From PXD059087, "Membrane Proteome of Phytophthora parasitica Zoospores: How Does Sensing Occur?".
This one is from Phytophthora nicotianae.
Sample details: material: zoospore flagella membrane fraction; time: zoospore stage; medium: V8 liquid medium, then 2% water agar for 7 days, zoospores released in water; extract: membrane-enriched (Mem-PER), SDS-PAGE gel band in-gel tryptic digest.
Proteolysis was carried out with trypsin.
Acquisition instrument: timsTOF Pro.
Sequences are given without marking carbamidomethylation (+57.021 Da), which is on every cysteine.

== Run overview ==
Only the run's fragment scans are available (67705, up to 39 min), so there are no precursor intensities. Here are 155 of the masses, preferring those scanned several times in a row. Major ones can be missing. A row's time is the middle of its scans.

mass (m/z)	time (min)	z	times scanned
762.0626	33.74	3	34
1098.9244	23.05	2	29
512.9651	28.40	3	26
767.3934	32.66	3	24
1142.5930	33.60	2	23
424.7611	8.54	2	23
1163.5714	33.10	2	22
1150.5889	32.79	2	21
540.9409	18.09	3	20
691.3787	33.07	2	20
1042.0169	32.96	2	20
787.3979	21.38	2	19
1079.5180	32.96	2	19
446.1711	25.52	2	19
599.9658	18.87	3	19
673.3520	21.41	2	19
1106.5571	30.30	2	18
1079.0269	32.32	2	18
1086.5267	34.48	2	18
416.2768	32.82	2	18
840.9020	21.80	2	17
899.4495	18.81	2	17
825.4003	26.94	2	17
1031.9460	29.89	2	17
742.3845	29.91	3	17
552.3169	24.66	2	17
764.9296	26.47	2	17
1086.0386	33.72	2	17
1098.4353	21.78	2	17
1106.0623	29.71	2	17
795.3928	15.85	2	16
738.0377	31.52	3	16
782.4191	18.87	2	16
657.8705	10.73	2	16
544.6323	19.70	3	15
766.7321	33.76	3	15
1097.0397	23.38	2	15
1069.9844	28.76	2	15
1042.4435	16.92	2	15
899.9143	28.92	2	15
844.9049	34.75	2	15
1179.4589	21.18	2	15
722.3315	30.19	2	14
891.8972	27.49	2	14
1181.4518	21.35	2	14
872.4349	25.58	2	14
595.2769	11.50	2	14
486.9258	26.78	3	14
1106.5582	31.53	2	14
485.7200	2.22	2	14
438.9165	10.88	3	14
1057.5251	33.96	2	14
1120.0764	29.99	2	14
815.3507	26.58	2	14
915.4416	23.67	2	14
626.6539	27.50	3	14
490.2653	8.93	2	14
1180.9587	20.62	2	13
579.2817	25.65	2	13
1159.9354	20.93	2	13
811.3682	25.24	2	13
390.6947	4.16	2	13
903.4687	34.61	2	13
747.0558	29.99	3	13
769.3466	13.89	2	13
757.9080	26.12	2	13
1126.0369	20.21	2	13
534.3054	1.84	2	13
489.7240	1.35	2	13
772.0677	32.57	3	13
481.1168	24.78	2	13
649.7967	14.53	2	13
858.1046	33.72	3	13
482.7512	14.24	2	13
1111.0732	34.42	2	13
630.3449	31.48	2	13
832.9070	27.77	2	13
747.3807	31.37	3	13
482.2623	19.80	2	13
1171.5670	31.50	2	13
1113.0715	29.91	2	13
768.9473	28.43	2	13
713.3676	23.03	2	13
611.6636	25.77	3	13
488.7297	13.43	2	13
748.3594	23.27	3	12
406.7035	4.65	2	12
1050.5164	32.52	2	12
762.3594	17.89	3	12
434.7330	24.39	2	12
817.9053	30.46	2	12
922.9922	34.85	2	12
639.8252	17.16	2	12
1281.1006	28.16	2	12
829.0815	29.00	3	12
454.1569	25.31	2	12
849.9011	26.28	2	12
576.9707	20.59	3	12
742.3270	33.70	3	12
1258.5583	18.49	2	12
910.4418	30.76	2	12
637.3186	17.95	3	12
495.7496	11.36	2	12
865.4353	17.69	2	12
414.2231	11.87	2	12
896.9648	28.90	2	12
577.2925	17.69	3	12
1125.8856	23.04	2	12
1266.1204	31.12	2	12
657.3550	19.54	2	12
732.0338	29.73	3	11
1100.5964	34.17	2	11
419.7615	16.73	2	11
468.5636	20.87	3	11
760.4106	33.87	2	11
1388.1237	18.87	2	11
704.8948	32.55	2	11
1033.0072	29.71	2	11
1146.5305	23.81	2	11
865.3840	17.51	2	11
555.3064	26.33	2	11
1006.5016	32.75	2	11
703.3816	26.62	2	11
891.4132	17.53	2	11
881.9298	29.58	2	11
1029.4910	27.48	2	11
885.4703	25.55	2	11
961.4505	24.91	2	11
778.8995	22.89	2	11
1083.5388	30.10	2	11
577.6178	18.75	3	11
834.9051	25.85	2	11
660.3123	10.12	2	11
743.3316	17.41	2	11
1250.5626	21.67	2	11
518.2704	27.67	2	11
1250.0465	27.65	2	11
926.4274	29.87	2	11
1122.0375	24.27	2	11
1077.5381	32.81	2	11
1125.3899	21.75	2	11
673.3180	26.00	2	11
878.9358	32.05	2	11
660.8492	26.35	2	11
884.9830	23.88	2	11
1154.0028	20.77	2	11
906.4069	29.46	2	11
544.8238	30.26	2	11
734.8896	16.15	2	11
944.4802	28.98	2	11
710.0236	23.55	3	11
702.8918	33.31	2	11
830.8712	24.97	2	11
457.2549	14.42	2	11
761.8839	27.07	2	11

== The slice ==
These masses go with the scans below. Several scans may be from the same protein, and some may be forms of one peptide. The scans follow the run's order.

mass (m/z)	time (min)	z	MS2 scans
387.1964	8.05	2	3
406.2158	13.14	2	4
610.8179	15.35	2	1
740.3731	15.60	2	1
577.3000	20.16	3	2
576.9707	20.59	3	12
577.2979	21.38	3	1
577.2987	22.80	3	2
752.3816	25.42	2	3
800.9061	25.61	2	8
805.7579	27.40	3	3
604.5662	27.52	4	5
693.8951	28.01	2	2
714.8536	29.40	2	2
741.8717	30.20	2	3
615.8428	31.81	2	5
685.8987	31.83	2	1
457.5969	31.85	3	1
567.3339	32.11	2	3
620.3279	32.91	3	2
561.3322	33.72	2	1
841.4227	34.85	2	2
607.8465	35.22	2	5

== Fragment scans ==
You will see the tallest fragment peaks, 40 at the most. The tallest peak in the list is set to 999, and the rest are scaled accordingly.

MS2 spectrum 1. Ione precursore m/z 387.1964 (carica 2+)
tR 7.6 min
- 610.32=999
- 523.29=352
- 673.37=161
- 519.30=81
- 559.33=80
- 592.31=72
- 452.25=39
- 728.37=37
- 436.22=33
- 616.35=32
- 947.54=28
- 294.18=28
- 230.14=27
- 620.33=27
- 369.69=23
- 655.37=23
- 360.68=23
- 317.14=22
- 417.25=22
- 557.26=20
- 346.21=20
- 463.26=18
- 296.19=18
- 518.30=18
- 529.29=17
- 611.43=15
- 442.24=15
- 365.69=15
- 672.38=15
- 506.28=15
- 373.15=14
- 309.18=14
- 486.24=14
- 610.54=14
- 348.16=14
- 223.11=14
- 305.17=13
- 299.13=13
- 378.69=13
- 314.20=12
Possible peptides:
1. YSASAFK (confidence 0.99)
Source protein: thioredoxin-dependent peroxiredoxin (L914_05607, W2NQV9)
Fragment ions: 294.18 -> y2 | 317.14 -> int(SASA) | 452.25 -> y4 | 523.29 -> y5 | 592.31 -> y6-H2O | 610.32 -> y6

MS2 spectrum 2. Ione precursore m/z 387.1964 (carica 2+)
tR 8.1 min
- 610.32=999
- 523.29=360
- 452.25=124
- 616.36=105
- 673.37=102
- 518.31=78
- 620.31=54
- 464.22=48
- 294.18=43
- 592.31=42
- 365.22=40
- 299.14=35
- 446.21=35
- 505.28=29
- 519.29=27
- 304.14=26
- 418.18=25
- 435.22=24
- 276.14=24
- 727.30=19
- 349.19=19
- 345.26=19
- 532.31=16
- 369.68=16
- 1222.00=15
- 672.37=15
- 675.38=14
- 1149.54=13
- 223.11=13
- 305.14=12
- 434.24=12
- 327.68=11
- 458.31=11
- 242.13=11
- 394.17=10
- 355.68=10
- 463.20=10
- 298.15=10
The same precursor as scan 1 and at about the same time. Recurring here: scan 1's y2, y4, y5 and y6.
Possible peptides:
1. YSASAFK (confidence 0.99)
Source protein: thioredoxin-dependent peroxiredoxin (L914_05607, W2NQV9)
Fragment ions: 223.11 -> a2 | 294.18 -> y2 | 365.22 -> y3 | 434.24 -> y4-H2O | 452.25 -> y4 | 505.28 -> y5-H2O | 523.29 -> y5 | 592.31 -> y6-H2O | 610.32 -> y6

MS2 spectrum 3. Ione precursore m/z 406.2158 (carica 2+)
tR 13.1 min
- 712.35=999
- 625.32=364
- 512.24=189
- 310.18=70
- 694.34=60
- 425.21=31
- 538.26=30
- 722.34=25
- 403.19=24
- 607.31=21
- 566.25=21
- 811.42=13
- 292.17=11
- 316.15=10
Possible peptides:
1. VSLSDYK (confidence 0.99)
Source protein: thioredoxin-dependent peroxiredoxin (L914_05607, W2NQV9)
Fragment ions: 310.18 -> y2 | 316.15 -> int(LSD) | 403.19 -> int(SLSD) | 425.21 -> y3 | 512.24 -> y4 | 607.31 -> y5-H2O | 625.32 -> y5 | 694.34 -> y6-H2O | 712.35 -> y6 | 811.42 -> precursor

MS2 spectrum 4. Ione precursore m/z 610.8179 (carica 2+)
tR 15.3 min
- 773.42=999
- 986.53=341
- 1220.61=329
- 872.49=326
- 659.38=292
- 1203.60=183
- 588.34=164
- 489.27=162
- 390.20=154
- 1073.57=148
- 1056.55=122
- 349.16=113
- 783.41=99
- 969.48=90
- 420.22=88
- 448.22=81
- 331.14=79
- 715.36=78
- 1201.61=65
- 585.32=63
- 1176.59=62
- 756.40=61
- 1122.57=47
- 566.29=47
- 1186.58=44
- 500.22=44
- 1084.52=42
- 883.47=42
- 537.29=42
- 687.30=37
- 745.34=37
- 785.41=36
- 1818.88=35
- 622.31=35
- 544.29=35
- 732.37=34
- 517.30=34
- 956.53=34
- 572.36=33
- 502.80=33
Possible peptides:
1. FSNVNAVVNEK (confidence 0.99)
Source protein: thioredoxin-dependent peroxiredoxin (L914_05607, W2NQV9)
Fragment ions: 331.14 -> b3-H2O | 390.20 -> y3 | 448.22 -> b4 | 489.27 -> y4 | 537.29 -> y10++ | 588.34 -> y5 | 659.38 -> y6 | 732.37 -> b7 | 773.42 -> y7 | 872.49 -> y8 | 986.53 -> y9 | 1056.55 -> y10-NH3 | 1073.57 -> y10

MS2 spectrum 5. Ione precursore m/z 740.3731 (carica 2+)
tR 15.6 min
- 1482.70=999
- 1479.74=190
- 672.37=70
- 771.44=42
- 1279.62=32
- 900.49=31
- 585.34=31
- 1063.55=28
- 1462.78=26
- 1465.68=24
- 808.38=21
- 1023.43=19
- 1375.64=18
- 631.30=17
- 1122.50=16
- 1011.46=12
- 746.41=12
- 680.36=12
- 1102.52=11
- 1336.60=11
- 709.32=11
Possible peptides:
1. ISSEYEVSPNVQK (confidence 0.99)
Source protein: Serine/threonine-protein phosphatase 2A activator (L914_11016, W2N6N7)
Fragment ions: 585.34 -> y5 | 672.37 -> y6 | 709.32 -> b6 | 771.44 -> y7 | 808.38 -> b7 | 900.49 -> y8 | 1063.55 -> y9 | 1279.62 -> y11 | 1479.74 -> precursor

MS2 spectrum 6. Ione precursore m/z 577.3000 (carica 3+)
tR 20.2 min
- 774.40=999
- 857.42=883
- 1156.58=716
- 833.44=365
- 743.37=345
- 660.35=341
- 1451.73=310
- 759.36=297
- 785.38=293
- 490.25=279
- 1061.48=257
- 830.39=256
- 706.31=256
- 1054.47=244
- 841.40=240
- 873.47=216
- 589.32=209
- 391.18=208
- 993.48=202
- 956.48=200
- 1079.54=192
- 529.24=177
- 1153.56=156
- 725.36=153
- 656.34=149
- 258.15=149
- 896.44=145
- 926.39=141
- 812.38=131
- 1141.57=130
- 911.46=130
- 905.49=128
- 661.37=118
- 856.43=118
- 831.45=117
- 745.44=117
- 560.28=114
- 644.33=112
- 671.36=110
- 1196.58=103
Possible peptides:
1. KPAPDFSNVNAVVN(+0.98)EK (confidence 0.98)
Source protein: thioredoxin-dependent peroxiredoxin (L914_05607, W2NQV9)
Fragment ions: 258.15 -> y2-H2O | 391.18 -> y3 | 490.25 -> y4 | 589.32 -> y5 | 656.34 -> b6 | 660.35 -> y6 | 725.36 -> b7-H2O | 743.37 -> b7 | 774.40 -> y7 | 856.43 -> y8-NH3 | 857.42 -> b8 | 873.47 -> y8 | 956.48 -> b9 | 1141.57 -> b11

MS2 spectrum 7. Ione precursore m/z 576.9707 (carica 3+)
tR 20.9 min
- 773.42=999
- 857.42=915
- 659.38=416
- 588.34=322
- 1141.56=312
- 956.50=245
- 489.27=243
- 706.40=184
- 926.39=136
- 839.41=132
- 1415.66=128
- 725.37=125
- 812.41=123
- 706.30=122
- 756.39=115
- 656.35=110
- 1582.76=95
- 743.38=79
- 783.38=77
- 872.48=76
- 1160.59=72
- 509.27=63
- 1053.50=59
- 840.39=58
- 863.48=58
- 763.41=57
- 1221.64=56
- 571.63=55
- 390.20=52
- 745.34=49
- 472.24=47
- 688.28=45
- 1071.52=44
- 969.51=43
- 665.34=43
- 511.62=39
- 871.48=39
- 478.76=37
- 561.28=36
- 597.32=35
Relative to scan 6, this peptide measures about 0.99 Da lighter. Shared peaks include scan 6's b6, b7, b8, b9 and b11. Moved by the same mass: that scan's y3 to 390.20, y4 to 489.27, y5 to 588.34, y6 to 659.38, y7 to 773.42.
Possible peptides:
1. KPAPDFSNVNAVVNEK (confidence 0.99)
Source protein: thioredoxin-dependent peroxiredoxin (L914_05607, W2NQV9)
Fragment ions: 390.20 -> y3 | 472.24 -> y4-NH3 | 478.76 -> b9++ | 489.27 -> y4 | 509.27 -> b5 | 588.34 -> y5 | 656.35 -> b6 | 659.38 -> y6 | 725.37 -> b7-H2O | 743.38 -> b7 | 756.39 -> y7-NH3 | 773.42 -> y7 | 783.38 -> b15-NH3++ | 839.41 -> b8-H2O | 840.39 -> b8-NH3 | 857.42 -> b8 | 872.48 -> y8 | 956.50 -> b9 | 969.51 -> y9-NH3 | 1053.50 -> b10-NH3 | 1141.56 -> b11 | 1415.66 -> y13-NH3 | 1582.76 -> b15

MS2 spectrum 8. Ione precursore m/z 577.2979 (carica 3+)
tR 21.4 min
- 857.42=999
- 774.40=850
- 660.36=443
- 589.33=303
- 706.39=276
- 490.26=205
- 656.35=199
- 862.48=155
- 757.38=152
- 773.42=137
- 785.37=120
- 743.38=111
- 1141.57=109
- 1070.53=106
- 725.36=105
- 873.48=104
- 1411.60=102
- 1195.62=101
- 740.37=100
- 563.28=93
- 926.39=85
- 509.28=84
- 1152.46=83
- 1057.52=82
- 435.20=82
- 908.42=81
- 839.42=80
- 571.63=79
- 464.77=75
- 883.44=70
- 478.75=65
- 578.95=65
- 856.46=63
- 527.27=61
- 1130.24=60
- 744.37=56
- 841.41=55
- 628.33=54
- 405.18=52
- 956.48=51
The same precursor as scan 6. Recurring here: scan 6's b8, b9, b11, y4, y5, y6, y7 and y8.
Possible peptides:
1. KPAPDFSNVNAVVN(+0.98)EK (confidence 0.95)
Source protein: thioredoxin-dependent peroxiredoxin (L914_05607, W2NQV9)
Fragment ions: 478.75 -> b9++ | 490.26 -> y4 | 509.28 -> b5 | 527.27 -> b10-NH3++ | 571.63 -> precursor-NH3+++ | 589.33 -> y5 | 656.35 -> b6 | 660.36 -> y6 | 725.36 -> b7-H2O | 743.38 -> b7 | 744.37 -> y14-NH3++ | 757.38 -> y7-NH3 | 774.40 -> y7 | 839.42 -> b8-H2O | 856.46 -> y8-NH3 | 857.42 -> b8 | 873.48 -> y8 | 956.48 -> b9 | 1057.52 -> y10-NH3 | 1070.53 -> b10 | 1141.57 -> b11

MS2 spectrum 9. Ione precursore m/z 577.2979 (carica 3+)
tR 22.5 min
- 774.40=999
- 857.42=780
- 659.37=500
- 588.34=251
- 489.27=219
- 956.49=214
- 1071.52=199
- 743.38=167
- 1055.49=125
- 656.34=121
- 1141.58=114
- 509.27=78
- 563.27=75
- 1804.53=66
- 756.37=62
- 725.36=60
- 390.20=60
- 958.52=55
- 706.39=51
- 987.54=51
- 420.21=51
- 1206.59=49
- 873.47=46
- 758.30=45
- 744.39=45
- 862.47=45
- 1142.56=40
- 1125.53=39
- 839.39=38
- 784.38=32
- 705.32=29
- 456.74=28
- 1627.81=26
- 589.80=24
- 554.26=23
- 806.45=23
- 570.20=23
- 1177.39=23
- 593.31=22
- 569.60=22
Same precursor as scan 8. A modification may sit on another residue here, which would move the fragments between the two sites. Recurring here: scan 8's b5, b6, b7, b8, b9, y7 and y8.
Possible peptides:
1. KPAPDFSNVN(+0.98)AVVNEK (confidence 0.99)
Source protein: thioredoxin-dependent peroxiredoxin (L914_05607, W2NQV9)
Fragment ions: 390.20 -> y3 | 420.21 -> b8-H2O++ | 489.27 -> y4 | 509.27 -> b5 | 563.27 -> b11-NH3++ | 588.34 -> y5 | 656.34 -> b6 | 659.37 -> y6 | 725.36 -> b7-H2O | 743.38 -> b7 | 774.40 -> y7 | 857.42 -> b8 | 873.47 -> y8 | 956.49 -> b9 | 1071.52 -> b10 | 1125.53 -> b11-NH3 | 1142.56 -> b11

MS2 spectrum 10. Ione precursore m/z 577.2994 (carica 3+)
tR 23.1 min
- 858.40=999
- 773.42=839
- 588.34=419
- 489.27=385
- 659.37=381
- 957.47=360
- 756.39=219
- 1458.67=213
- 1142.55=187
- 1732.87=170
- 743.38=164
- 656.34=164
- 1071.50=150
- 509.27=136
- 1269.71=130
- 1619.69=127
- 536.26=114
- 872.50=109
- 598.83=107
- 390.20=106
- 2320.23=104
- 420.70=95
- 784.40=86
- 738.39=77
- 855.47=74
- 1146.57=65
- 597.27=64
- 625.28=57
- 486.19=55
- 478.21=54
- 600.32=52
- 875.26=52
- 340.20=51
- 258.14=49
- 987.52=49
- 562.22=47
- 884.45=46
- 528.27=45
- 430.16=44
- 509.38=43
Same precursor as scan 8, but 2 min later. A modification may sit on another residue here, which would move the fragments between the two sites. The peaks in common include that scan's b5, b6 and b7.
Possible peptides:
1. KPAPDFSN(+0.98)VNAVVNEK (confidence 0.99)
Source protein: thioredoxin-dependent peroxiredoxin (L914_05607, W2NQV9)
Fragment ions: 258.14 -> y2-H2O | 390.20 -> y3 | 420.70 -> b8-H2O++ | 489.27 -> y4 | 509.27 -> b5 | 536.26 -> b10++ | 562.22 -> int(PDFSN(+0.98)) | 588.34 -> y5 | 656.34 -> b6 | 659.37 -> y6 | 743.38 -> b7 | 756.39 -> y7-NH3 | 773.42 -> y7 | 858.40 -> b8 | 957.47 -> b9 | 987.52 -> y9 | 1071.50 -> b10 | 1142.55 -> b11

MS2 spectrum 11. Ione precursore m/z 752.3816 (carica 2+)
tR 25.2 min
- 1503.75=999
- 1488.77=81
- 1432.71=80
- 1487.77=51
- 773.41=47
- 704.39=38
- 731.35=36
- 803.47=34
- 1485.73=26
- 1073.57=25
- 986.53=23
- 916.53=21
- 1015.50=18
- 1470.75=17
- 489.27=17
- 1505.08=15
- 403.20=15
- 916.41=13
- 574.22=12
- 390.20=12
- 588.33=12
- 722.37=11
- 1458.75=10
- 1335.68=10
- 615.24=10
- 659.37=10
Relative to scan 7, this peptide measures about 225.14 Da lighter. The peaks in common include that scan's y3, y4, y5, y6 and y7. Shifted by that mass: scan 7's b9 to 731.35 (b7 here), b11 to 916.41 (b9 here).
Possible peptides:
1. APDFSNVNAVVNEK (confidence 0.99)
Source protein: thioredoxin-dependent peroxiredoxin (L914_05607, W2NQV9)
Fragment ions: 390.20 -> y3 | 489.27 -> y4 | 588.33 -> y5 | 615.24 -> b6-NH3 | 659.37 -> y6 | 731.35 -> b7 | 773.41 -> y7 | 916.41 -> b9 | 986.53 -> y9 | 1015.50 -> b10 | 1073.57 -> y10 | 1335.68 -> y12 | 1432.71 -> y13 | 1503.75 -> precursor

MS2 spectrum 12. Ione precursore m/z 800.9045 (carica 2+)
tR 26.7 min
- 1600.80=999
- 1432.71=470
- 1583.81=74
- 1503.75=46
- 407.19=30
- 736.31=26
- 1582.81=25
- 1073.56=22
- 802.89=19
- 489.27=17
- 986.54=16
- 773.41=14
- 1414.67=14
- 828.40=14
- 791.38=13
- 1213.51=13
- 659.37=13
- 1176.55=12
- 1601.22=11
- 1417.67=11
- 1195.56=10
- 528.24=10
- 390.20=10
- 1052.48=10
Relative to scan 11, the neutral mass is about 97.05 Da heavier. The peaks in common include scan 11's y3, y4, y6, y7, y9, y10 and y13. Shifted by that mass: that scan's b7 to 828.40 (b8 here).
Possible peptides:
1. PAPDFSNVNAVVNEK (confidence 0.99)
Source protein: thioredoxin-dependent peroxiredoxin (L914_05607, W2NQV9)
Fragment ions: 390.20 -> y3 | 489.27 -> y4 | 528.24 -> b5 | 659.37 -> y6 | 773.41 -> y7 | 828.40 -> b8 | 986.54 -> y9 | 1073.56 -> y10 | 1432.71 -> y13 | 1503.75 -> y14 | 1600.80 -> precursor

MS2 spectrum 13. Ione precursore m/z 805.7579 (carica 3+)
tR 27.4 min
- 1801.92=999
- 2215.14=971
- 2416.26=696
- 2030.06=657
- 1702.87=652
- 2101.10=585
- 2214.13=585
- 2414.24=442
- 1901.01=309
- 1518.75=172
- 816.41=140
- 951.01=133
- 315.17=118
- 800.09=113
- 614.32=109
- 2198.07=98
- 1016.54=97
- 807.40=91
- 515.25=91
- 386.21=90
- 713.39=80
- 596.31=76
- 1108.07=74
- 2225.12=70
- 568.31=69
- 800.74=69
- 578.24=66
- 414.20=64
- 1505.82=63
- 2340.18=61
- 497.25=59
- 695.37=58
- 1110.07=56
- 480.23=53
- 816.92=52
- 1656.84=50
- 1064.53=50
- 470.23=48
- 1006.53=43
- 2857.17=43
Possible peptides:
1. SINAEVVAISTDSHHTHLAWVK (confidence 0.90)
Source protein: thioredoxin-dependent peroxiredoxin (L914_05607, W2NQV9)
Fragment ions: 315.17 -> b3 | 386.21 -> b4 | 414.20 -> int(NAEV) | 515.25 -> b5 | 596.31 -> b6-H2O | 614.32 -> b6 | 713.39 -> b7 | 951.01 -> y17++ | 1006.53 -> y18-H2O++ | 1108.07 -> y20++ | 1518.75 -> y13 | 1702.87 -> y15 | 1901.01 -> y17 | 2030.06 -> y18 | 2101.10 -> y19 | 2215.14 -> y20

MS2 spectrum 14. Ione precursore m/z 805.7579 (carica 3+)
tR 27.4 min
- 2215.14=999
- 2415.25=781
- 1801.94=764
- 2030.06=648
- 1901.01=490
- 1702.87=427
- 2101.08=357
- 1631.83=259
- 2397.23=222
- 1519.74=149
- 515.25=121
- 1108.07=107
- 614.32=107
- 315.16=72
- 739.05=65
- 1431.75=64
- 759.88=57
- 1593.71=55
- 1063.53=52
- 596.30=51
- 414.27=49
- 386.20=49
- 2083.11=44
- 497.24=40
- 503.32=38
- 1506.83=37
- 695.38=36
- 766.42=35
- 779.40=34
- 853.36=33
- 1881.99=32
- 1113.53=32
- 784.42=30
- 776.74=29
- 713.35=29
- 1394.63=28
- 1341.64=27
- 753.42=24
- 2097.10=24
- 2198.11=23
Same precursor as scan 13 and at about the same time. The peaks in common include that scan's b5, b6, y15, y17, y18, y19, y20 and y20++.
Possible peptides:
1. SINAEVVAISTDSHHTHLAWVK (confidence 0.90)
Source protein: thioredoxin-dependent peroxiredoxin (L914_05607, W2NQV9)
Fragment ions: 315.16 -> b3 | 386.20 -> b4 | 497.24 -> b5-H2O | 515.25 -> b5 | 596.30 -> b6-H2O | 614.32 -> b6 | 695.38 -> b7-H2O | 739.05 -> y20+++ | 759.88 -> y13++ | 766.42 -> b8-H2O | 776.74 -> y21+++ | 784.42 -> b8 | 1108.07 -> y20++ | 1631.83 -> y14 | 1702.87 -> y15 | 1801.94 -> y16 | 1901.01 -> y17 | 2030.06 -> y18 | 2083.11 -> y19-H2O | 2101.08 -> y19 | 2198.11 -> y20-NH3 | 2215.14 -> y20 | 2415.25 -> precursor

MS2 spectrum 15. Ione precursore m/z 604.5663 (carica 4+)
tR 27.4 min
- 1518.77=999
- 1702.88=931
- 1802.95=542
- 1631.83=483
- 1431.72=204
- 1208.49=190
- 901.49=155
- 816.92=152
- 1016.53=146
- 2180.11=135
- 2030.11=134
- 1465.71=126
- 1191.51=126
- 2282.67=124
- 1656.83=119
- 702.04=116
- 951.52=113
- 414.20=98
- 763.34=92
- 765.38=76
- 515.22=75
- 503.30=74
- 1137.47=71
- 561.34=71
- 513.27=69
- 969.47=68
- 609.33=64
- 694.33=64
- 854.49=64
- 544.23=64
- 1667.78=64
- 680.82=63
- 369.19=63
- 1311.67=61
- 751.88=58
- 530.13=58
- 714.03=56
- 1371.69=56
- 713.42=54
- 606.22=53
Possible peptides:
1. SINAEVVAISTDSHHTHLAWVK (confidence 0.90)
Source protein: thioredoxin-dependent peroxiredoxin (L914_05607, W2NQV9)
Fragment ions: 414.20 -> int(NAEV) | 503.30 -> y4 | 854.49 -> y7 | 1431.72 -> y12 | 1518.77 -> y13 | 1631.83 -> y14 | 1702.88 -> y15

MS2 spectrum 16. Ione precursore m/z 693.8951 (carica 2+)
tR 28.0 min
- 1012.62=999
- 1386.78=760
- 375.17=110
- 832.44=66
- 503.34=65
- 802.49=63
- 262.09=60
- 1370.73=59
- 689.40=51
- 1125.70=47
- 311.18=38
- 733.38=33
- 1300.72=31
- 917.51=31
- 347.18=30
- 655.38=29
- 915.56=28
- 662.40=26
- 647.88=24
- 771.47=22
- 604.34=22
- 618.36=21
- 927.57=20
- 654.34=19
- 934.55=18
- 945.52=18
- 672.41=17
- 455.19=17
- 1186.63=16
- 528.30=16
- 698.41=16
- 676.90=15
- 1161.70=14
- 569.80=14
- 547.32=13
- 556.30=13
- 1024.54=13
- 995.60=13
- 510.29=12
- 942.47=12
Possible peptides:
1. M(+15.99)NIPLIADISKR (confidence 0.99)
Source protein: thioredoxin-dependent peroxiredoxin (L914_05607, W2NQV9)
Fragment ions: 262.09 -> b2 | 347.18 -> a3 | 375.17 -> b3 | 455.19 -> b4-NH3 | 503.34 -> y4 | 618.36 -> y5 | 689.40 -> y6 | 802.49 -> y7 | 915.56 -> y8 | 995.60 -> y9-NH3 | 1012.62 -> y9 | 1125.70 -> y10 | 1386.78 -> precursor

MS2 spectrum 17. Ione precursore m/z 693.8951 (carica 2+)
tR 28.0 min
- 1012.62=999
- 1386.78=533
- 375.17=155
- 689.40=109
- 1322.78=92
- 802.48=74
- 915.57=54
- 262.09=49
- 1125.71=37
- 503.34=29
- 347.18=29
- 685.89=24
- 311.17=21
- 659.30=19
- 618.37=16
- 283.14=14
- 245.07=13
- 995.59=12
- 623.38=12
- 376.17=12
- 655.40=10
Same precursor as scan 16 and at about the same time. The peaks in common include that scan's b3, y4, y5, y6, y7, y8, y9 and y10.
Possible peptides:
1. M(+15.99)NIPLIADISKR (confidence 0.99)
Source protein: thioredoxin-dependent peroxiredoxin (L914_05607, W2NQV9)
Fragment ions: 245.07 -> b2-NH3 | 262.09 -> b2 | 311.17 -> b3-CH4SO | 347.18 -> a3 | 375.17 -> b3 | 503.34 -> y4 | 618.37 -> y5 | 623.38 -> int(PLIADI) | 689.40 -> y6 | 802.48 -> y7 | 915.57 -> y8 | 995.59 -> y9-NH3 | 1012.62 -> y9 | 1125.71 -> y10

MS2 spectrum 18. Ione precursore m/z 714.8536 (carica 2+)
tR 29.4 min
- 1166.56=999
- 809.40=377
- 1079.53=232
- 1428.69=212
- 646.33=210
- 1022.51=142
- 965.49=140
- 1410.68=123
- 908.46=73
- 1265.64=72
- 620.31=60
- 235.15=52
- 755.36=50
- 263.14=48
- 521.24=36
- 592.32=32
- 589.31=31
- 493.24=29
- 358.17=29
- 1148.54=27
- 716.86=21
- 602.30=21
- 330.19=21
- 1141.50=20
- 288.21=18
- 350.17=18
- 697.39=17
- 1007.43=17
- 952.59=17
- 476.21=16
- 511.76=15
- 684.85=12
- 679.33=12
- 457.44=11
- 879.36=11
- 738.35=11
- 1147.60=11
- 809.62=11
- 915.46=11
Possible peptides:
1. YVSGGGVYGWDLR (confidence 0.99)
Source protein: Dolichol-phosphate mannosyltransferase subunit 1 (AM587_10008976, W2JPX9)
Fragment ions: 235.15 -> a2 | 263.14 -> b2 | 288.21 -> y2 | 350.17 -> b3 | 493.24 -> a6 | 511.76 -> y9++ | 521.24 -> b6 | 589.31 -> y4 | 602.30 -> b7-H2O | 620.31 -> b7 | 646.33 -> y5 | 809.40 -> y6 | 908.46 -> y7 | 965.49 -> y8 | 1022.51 -> y9 | 1079.53 -> y10 | 1141.50 -> b11 | 1166.56 -> y11 | 1265.64 -> y12 | 1428.69 -> precursor

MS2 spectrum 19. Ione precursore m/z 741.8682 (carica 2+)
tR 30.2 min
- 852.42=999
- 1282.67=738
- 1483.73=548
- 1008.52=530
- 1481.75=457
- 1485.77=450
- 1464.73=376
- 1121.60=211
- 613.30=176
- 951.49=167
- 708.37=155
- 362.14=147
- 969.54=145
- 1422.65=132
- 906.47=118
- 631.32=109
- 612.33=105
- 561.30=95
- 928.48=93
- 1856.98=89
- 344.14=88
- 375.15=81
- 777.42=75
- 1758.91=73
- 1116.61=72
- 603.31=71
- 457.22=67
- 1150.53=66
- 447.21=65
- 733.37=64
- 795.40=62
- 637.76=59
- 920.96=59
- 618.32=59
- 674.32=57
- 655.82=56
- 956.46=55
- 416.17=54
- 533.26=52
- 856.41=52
Possible peptides:
1. METLGVGSFDTVAR (confidence 0.99)
Source protein: WLGC domain-containing protein (L914_05125, W2NSJ9)
Fragment ions: 362.14 -> b3 | 457.22 -> b4-H2O | 561.30 -> y5 | 603.31 -> y12-NH3++ | 613.30 -> b6-H2O | 631.32 -> b6 | 708.37 -> y6 | 795.40 -> y7 | 852.42 -> y8 | 951.49 -> y9 | 1008.52 -> y10 | 1121.60 -> y11

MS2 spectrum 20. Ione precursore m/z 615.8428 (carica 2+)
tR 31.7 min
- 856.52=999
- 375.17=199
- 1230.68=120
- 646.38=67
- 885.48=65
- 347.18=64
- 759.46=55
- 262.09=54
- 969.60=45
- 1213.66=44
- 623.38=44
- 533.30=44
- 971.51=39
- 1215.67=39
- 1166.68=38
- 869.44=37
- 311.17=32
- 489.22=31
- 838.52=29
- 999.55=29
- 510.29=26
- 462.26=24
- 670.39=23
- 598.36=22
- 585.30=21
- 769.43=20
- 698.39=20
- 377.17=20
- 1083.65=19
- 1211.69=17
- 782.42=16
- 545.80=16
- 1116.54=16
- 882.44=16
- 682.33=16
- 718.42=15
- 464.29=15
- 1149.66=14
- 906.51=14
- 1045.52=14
Against scan 16, this peptide measures about 156.10 Da lighter. Recurring here: scan 16's b2 and b3. Moved by the same mass: scan 16's y5 to 462.26 (y4 here), y6 to 533.30 (y5 here), y7 to 646.38 (y6 here), y8 to 759.46 (y7 here), y9 to 856.52 (y8 here).
Possible peptides:
1. M(+15.99)NIPLIADISK (confidence 0.99)
Source protein: thioredoxin-dependent peroxiredoxin (L914_05607, W2NQV9)
Fragment ions: 262.09 -> b2 | 311.17 -> b3-CH4SO | 347.18 -> a3 | 375.17 -> b3 | 462.26 -> y4 | 510.29 -> int(PLIAD) | 533.30 -> y5 | 585.30 -> b5 | 623.38 -> int(PLIADI) | 646.38 -> y6 | 698.39 -> b6 | 759.46 -> y7 | 769.43 -> b7 | 838.52 -> y8-H2O | 856.52 -> y8 | 969.60 -> y9 | 1083.65 -> y10 | 1230.68 -> precursor

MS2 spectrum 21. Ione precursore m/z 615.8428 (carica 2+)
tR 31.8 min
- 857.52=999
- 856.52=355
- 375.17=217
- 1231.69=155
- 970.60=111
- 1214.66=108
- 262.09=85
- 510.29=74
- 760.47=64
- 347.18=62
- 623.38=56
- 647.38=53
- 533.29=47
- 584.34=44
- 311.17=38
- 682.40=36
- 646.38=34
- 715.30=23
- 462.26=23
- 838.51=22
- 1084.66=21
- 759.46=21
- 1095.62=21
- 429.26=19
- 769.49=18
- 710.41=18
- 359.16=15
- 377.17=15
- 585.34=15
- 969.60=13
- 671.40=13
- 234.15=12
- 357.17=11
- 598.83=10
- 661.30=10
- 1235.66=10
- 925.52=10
The same precursor as scan 20 and at about the same time. Recurring here: scan 20's b2, b3, y4, y5, y6, y7, y8 and y9.
Possible peptides:
1. M(+15.99)NIPLIADISK (confidence 0.99)
Source protein: thioredoxin-dependent peroxiredoxin (L914_05607, W2NQV9)
Fragment ions: 262.09 -> b2 | 311.17 -> b3-CH4SO | 347.18 -> a3 | 375.17 -> b3 | 462.26 -> y4 | 510.29 -> int(PLIAD) | 533.29 -> y5 | 623.38 -> int(PLIADI) | 646.38 -> y6 | 759.46 -> y7 | 838.51 -> y8-H2O | 856.52 -> y8 | 969.60 -> y9

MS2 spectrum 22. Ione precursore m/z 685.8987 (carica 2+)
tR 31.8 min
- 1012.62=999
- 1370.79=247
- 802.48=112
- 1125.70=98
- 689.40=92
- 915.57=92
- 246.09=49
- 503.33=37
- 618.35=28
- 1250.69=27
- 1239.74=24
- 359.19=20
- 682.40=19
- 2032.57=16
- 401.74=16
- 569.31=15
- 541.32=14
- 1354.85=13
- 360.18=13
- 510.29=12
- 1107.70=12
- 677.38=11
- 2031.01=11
Against scan 16, the neutral mass is about 15.99 Da lighter. Shared peaks include scan 16's y4, y5, y6, y7, y8, y9 and y10. Moved by the same mass: scan 16's b2 to 246.09.
Possible peptides:
1. MNIPLIADISKR (confidence 0.99)
Source protein: thioredoxin-dependent peroxiredoxin (L914_05607, W2NQV9)
Fragment ions: 246.09 -> b2 | 401.74 -> y7++ | 503.33 -> y4 | 541.32 -> a5 | 569.31 -> b5 | 618.35 -> y5 | 677.38 -> precursor-NH3++ | 682.40 -> b6 | 689.40 -> y6 | 802.48 -> y7 | 915.57 -> y8 | 1012.62 -> y9 | 1107.70 -> y10-H2O | 1125.70 -> y10 | 1239.74 -> y11 | 1370.79 -> precursor

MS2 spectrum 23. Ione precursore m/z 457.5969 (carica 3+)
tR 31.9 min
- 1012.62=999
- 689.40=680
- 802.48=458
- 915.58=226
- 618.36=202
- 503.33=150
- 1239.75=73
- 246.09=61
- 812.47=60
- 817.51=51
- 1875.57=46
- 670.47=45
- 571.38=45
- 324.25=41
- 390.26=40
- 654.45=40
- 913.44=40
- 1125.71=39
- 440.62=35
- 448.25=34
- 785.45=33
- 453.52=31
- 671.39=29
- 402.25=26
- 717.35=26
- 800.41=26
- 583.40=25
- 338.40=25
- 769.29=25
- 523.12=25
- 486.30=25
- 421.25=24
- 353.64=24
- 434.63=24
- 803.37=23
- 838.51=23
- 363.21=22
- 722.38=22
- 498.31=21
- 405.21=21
The same neutral mass as scan 22, in a different charge state and at about the same time. Shared peaks include scan 22's b2, y4, y5, y6, y7, y9, y10 and y11.
Possible peptides:
1. MNIPLIADISKR (confidence 0.90)
Source protein: thioredoxin-dependent peroxiredoxin (L914_05607, W2NQV9)
Fragment ions: 246.09 -> b2 | 503.33 -> y4 | 618.36 -> y5 | 671.39 -> y6-H2O | 689.40 -> y6 | 785.45 -> y7-NH3 | 802.48 -> y7 | 1012.62 -> y9 | 1125.71 -> y10 | 1239.75 -> y11

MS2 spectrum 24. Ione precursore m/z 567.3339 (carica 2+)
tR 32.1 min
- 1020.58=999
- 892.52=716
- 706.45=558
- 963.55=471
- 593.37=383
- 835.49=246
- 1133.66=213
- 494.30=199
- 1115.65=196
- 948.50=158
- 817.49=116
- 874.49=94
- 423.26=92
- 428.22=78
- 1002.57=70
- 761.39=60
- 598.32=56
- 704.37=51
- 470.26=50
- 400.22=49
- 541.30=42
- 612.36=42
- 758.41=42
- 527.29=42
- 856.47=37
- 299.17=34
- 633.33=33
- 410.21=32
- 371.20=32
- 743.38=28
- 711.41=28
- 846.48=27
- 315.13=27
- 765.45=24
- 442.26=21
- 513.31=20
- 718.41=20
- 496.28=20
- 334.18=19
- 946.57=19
Possible peptides:
1. LGAGEIVAYLK (confidence 0.99)
Source protein: Dolichol-phosphate mannosyltransferase subunit 1 (AM587_10008976, W2JPX9)
Fragment ions: 299.17 -> b4 | 315.13 -> int(GAGE) | 334.18 -> int(VAY) | 371.20 -> int(AGEI) | 423.26 -> y3 | 428.22 -> b5 | 494.30 -> y4 | 513.31 -> a6 | 541.30 -> b6 | 593.37 -> y5 | 706.45 -> y6 | 711.41 -> b8 | 817.49 -> y7-H2O | 835.49 -> y7 | 892.52 -> y8 | 963.55 -> y9 | 1002.57 -> y10-H2O | 1020.58 -> y10 | 1133.66 -> precursor

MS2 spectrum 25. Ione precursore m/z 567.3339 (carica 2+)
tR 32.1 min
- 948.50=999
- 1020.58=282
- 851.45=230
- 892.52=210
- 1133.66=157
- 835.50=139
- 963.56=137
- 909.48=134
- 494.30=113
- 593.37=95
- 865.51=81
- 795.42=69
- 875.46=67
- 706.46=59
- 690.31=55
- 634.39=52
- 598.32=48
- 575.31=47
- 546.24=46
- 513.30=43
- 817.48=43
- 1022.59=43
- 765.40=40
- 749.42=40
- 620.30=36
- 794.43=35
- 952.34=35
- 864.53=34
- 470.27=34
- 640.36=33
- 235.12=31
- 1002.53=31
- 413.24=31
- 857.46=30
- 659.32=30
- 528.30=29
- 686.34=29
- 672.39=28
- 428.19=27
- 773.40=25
Same precursor as scan 24 and at about the same time. The peaks in common include that scan's y4, y5, y6, y7, y8, y9 and y10.
Possible peptides:
1. LGAGEIVAYLK (confidence 0.99)
Source protein: Dolichol-phosphate mannosyltransferase subunit 1 (AM587_10008976, W2JPX9)
Fragment ions: 413.24 -> int(EIVA) | 494.30 -> y4 | 593.37 -> y5 | 640.36 -> b7 | 706.46 -> y6 | 817.48 -> y7-H2O | 835.50 -> y7 | 892.52 -> y8 | 963.56 -> y9 | 1020.58 -> y10 | 1133.66 -> precursor

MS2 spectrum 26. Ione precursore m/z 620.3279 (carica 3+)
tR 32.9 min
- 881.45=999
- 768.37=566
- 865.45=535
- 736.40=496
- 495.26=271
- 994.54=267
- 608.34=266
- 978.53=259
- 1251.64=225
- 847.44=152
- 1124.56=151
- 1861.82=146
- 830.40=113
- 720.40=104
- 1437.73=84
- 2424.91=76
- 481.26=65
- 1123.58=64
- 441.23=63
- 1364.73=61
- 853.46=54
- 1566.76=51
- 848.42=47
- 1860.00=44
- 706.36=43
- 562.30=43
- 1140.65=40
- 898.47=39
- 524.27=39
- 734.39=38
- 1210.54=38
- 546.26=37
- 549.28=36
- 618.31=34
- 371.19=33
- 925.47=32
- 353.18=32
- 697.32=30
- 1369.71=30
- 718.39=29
Possible peptides:
1. FPHVSEALLEQLGYQK (confidence 0.99)
Source protein: thioredoxin-dependent peroxiredoxin (L914_05607, W2NQV9)
Fragment ions: 353.18 -> int(LEQ-H2O) | 371.19 -> int(LEQ) | 441.23 -> b8++ | 481.26 -> b4 | 495.26 -> y4 | 562.30 -> b10++ | 608.34 -> y5 | 697.32 -> b6 | 736.40 -> y6 | 768.37 -> b7 | 847.44 -> y7-H2O | 848.42 -> y7-NH3 | 853.46 -> a8 | 865.45 -> y7 | 881.45 -> b8 | 978.53 -> y8 | 994.54 -> b9 | 1123.58 -> b10 | 1251.64 -> b11 | 1364.73 -> b12

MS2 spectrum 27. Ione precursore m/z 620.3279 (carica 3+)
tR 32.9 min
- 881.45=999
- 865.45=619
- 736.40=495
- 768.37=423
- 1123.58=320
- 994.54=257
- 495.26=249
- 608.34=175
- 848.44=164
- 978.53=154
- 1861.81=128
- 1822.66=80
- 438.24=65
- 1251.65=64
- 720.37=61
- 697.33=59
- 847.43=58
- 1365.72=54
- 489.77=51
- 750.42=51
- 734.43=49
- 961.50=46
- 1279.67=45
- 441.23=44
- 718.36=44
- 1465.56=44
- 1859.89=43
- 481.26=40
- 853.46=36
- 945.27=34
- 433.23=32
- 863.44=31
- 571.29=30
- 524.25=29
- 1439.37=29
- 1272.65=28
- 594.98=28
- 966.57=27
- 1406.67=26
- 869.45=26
Same precursor as scan 26 and at about the same time. Shared peaks include that scan's b9, b10, b11, y4, y5, y6, y7 and y8.
Possible peptides:
1. FPHVSEALLEQLGYQK (confidence 0.99)
Source protein: thioredoxin-dependent peroxiredoxin (L914_05607, W2NQV9)
Fragment ions: 433.23 -> y7++ | 438.24 -> y3 | 441.23 -> b8++ | 481.26 -> b4 | 489.77 -> y8++ | 495.26 -> y4 | 608.34 -> y5 | 697.33 -> b6 | 736.40 -> y6 | 768.37 -> b7 | 847.43 -> y7-H2O | 848.44 -> b15-NH3++ | 853.46 -> a8 | 863.44 -> b8-H2O | 865.45 -> y7 | 881.45 -> b8 | 961.50 -> y8-NH3 | 978.53 -> y8 | 994.54 -> b9 | 1123.58 -> b10 | 1251.65 -> b11

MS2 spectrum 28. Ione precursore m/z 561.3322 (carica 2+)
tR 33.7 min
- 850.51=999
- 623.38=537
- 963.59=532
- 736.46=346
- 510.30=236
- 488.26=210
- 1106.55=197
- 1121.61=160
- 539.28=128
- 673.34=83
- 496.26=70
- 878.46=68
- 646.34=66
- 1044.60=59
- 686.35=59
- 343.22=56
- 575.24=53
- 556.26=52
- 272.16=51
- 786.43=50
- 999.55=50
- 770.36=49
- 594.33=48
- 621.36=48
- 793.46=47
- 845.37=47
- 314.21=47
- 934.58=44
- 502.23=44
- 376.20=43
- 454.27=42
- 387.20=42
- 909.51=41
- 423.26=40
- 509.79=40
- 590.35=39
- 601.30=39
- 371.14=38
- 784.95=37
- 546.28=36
Possible peptides:
1. SALNILSLYK (confidence 0.95)
Source protein: WLGC domain-containing protein (L914_05125, W2NSJ9)
Fragment ions: 272.16 -> b3 | 314.21 -> int(ILS) | 423.26 -> y3 | 510.30 -> y4 | 623.38 -> y5 | 736.46 -> y6 | 850.51 -> y7 | 963.59 -> y8

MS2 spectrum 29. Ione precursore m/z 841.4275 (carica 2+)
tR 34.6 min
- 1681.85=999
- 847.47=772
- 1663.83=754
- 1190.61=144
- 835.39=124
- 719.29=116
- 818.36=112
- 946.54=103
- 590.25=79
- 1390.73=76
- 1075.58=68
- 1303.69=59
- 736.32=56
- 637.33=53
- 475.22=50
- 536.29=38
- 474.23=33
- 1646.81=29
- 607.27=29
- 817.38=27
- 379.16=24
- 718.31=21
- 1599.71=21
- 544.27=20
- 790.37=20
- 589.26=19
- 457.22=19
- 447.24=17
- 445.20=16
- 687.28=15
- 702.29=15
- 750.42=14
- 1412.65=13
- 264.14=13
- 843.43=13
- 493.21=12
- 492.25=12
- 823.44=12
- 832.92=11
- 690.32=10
Possible peptides:
1. QYSIDEVPITFVDR (confidence 0.99)
Source protein: Dolichol-phosphate mannosyltransferase subunit 1 (AM587_10008976, W2JPX9)
Fragment ions: 264.14 -> a2 | 379.16 -> b3 | 474.23 -> b4-H2O | 475.22 -> b4-NH3 | 492.25 -> b4 | 536.29 -> y4 | 589.26 -> b5-H2O | 590.25 -> b5-NH3 | 607.27 -> b5 | 637.33 -> y5 | 718.31 -> b6-H2O | 719.29 -> b6-NH3 | 736.32 -> b6 | 750.42 -> y6 | 817.38 -> b7-H2O | 818.36 -> b7-NH3 | 832.92 -> precursor-NH3++ | 835.39 -> b7 | 847.47 -> y7 | 946.54 -> y8 | 1075.58 -> y9 | 1190.61 -> y10 | 1303.69 -> y11 | 1390.73 -> y12 | 1681.85 -> precursor

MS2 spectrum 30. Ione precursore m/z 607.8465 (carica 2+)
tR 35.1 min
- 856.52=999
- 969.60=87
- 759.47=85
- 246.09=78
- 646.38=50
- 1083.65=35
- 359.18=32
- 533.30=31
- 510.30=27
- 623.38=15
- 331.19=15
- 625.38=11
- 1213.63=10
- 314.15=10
Relative to scan 20, the neutral mass is about 15.99 Da lighter. Shared peaks include scan 20's y5, y6, y7, y8, y9 and y10. Moved by the same mass: that scan's b2 to 246.09, b3 to 359.18.
Possible peptides:
1. MNIPLIADISK (confidence 0.99)
Source protein: thioredoxin-dependent peroxiredoxin (L914_05607, W2NQV9)
Fragment ions: 246.09 -> b2 | 359.18 -> b3 | 510.30 -> int(PLIAD) | 533.30 -> y5 | 623.38 -> int(PLIADI) | 646.38 -> y6 | 759.47 -> y7 | 856.52 -> y8 | 969.60 -> y9 | 1083.65 -> y10

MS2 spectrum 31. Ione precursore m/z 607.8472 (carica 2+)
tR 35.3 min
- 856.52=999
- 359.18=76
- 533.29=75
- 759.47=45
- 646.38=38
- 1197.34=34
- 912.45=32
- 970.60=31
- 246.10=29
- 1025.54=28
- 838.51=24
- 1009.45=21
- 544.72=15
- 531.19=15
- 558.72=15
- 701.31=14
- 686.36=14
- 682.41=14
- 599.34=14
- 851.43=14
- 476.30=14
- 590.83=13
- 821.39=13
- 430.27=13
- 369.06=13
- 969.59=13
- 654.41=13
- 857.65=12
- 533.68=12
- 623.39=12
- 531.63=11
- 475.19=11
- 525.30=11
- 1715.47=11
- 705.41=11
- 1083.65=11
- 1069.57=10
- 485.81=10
Same precursor as scan 30 and at about the same time. Shared peaks include that scan's b2, b3, y5, y6, y7, y8, y9 and y10.
Possible peptides:
1. MNIPLIADISK (confidence 0.99)
Source protein: thioredoxin-dependent peroxiredoxin (L914_05607, W2NQV9)
Fragment ions: 246.10 -> b2 | 359.18 -> b3 | 476.30 -> y9-H2O++ | 533.29 -> y5 | 599.34 -> precursor-NH3++ | 646.38 -> y6 | 654.41 -> a6 | 682.41 -> b6 | 759.47 -> y7 | 838.51 -> y8-H2O | 851.43 -> b8-NH3 | 856.52 -> y8 | 969.59 -> y9 | 1083.65 -> y10

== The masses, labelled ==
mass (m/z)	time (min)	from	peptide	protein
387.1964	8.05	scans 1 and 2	YSASAFK	thioredoxin-dependent peroxiredoxin (W2NQV9)
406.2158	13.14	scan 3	VSLSDYK	thioredoxin-dependent peroxiredoxin (W2NQV9)
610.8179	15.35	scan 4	FSNVNAVVNEK	thioredoxin-dependent peroxiredoxin (W2NQV9)
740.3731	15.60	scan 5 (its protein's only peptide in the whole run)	ISSEYEVSPNVQK	Serine/threonine-protein phosphatase 2A activator (W2N6N7) (rests on one peptide)
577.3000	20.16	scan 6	KPAPDFSNVNAVVN(+0.98)EK	thioredoxin-dependent peroxiredoxin (W2NQV9)
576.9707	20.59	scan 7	KPAPDFSNVNAVVNEK	thioredoxin-dependent peroxiredoxin (W2NQV9)
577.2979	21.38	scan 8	KPAPDFSNVNAVVN(+0.98)EK	thioredoxin-dependent peroxiredoxin (W2NQV9)
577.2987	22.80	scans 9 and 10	KPAPDFSN(+0.98)VNAVVNEK	thioredoxin-dependent peroxiredoxin (W2NQV9)
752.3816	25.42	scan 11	APDFSNVNAVVNEK	thioredoxin-dependent peroxiredoxin (W2NQV9)
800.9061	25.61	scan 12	PAPDFSNVNAVVNEK	thioredoxin-dependent peroxiredoxin (W2NQV9)
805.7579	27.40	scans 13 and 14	SINAEVVAISTDSHHTHLAWVK	thioredoxin-dependent peroxiredoxin (W2NQV9)
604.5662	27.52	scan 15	SINAEVVAISTDSHHTHLAWVK	thioredoxin-dependent peroxiredoxin (W2NQV9)
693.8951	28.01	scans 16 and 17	M(+15.99)NIPLIADISKR	thioredoxin-dependent peroxiredoxin (W2NQV9)
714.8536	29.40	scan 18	YVSGGGVYGWDLR	Dolichol-phosphate mannosyltransferase subunit 1 (W2JPX9)
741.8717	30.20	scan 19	METLGVGSFDTVAR	WLGC domain-containing protein (W2NSJ9)
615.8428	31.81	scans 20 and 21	M(+15.99)NIPLIADISK	thioredoxin-dependent peroxiredoxin (W2NQV9)
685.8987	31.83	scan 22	MNIPLIADISKR	thioredoxin-dependent peroxiredoxin (W2NQV9)
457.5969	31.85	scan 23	MNIPLIADISKR	thioredoxin-dependent peroxiredoxin (W2NQV9)
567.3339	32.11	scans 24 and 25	LGAGEIVAYLK	Dolichol-phosphate mannosyltransferase subunit 1 (W2JPX9)
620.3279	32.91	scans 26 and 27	FPHVSEALLEQLGYQK	thioredoxin-dependent peroxiredoxin (W2NQV9)
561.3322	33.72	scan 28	SALNILSLYK	WLGC domain-containing protein (W2NSJ9)
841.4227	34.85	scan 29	QYSIDEVPITFVDR	Dolichol-phosphate mannosyltransferase subunit 1 (W2JPX9)
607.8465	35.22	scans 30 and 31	MNIPLIADISK	thioredoxin-dependent peroxiredoxin (W2NQV9)

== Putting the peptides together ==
- Scans 1, 2, 3, 4, 6, 7, 8, 9, 10, 11, 12, 13, 14, 15, 16, 17, 20, 21, 22, 23, 26, 27, 30 and 31: 10 peptides of thioredoxin-dependent peroxiredoxin (L914_05607, W2NQV9). These scans cover residues 41-56, 60-66, 71-86, 90-96, 129-150 and 161-172 of its 275 residues.
- Scans 18, 24, 25 and 29: 3 peptides of Dolichol-phosphate mannosyltransferase subunit 1 (AM587_10008976, W2JPX9). These scans cover residues 128-140, 201-214 and 221-231 of its 240 residues.
- Scans 19 and 28: 2 peptides of WLGC domain-containing protein (L914_05125, W2NSJ9). These scans cover residues 332-345 and 375-384 of its 823 residues.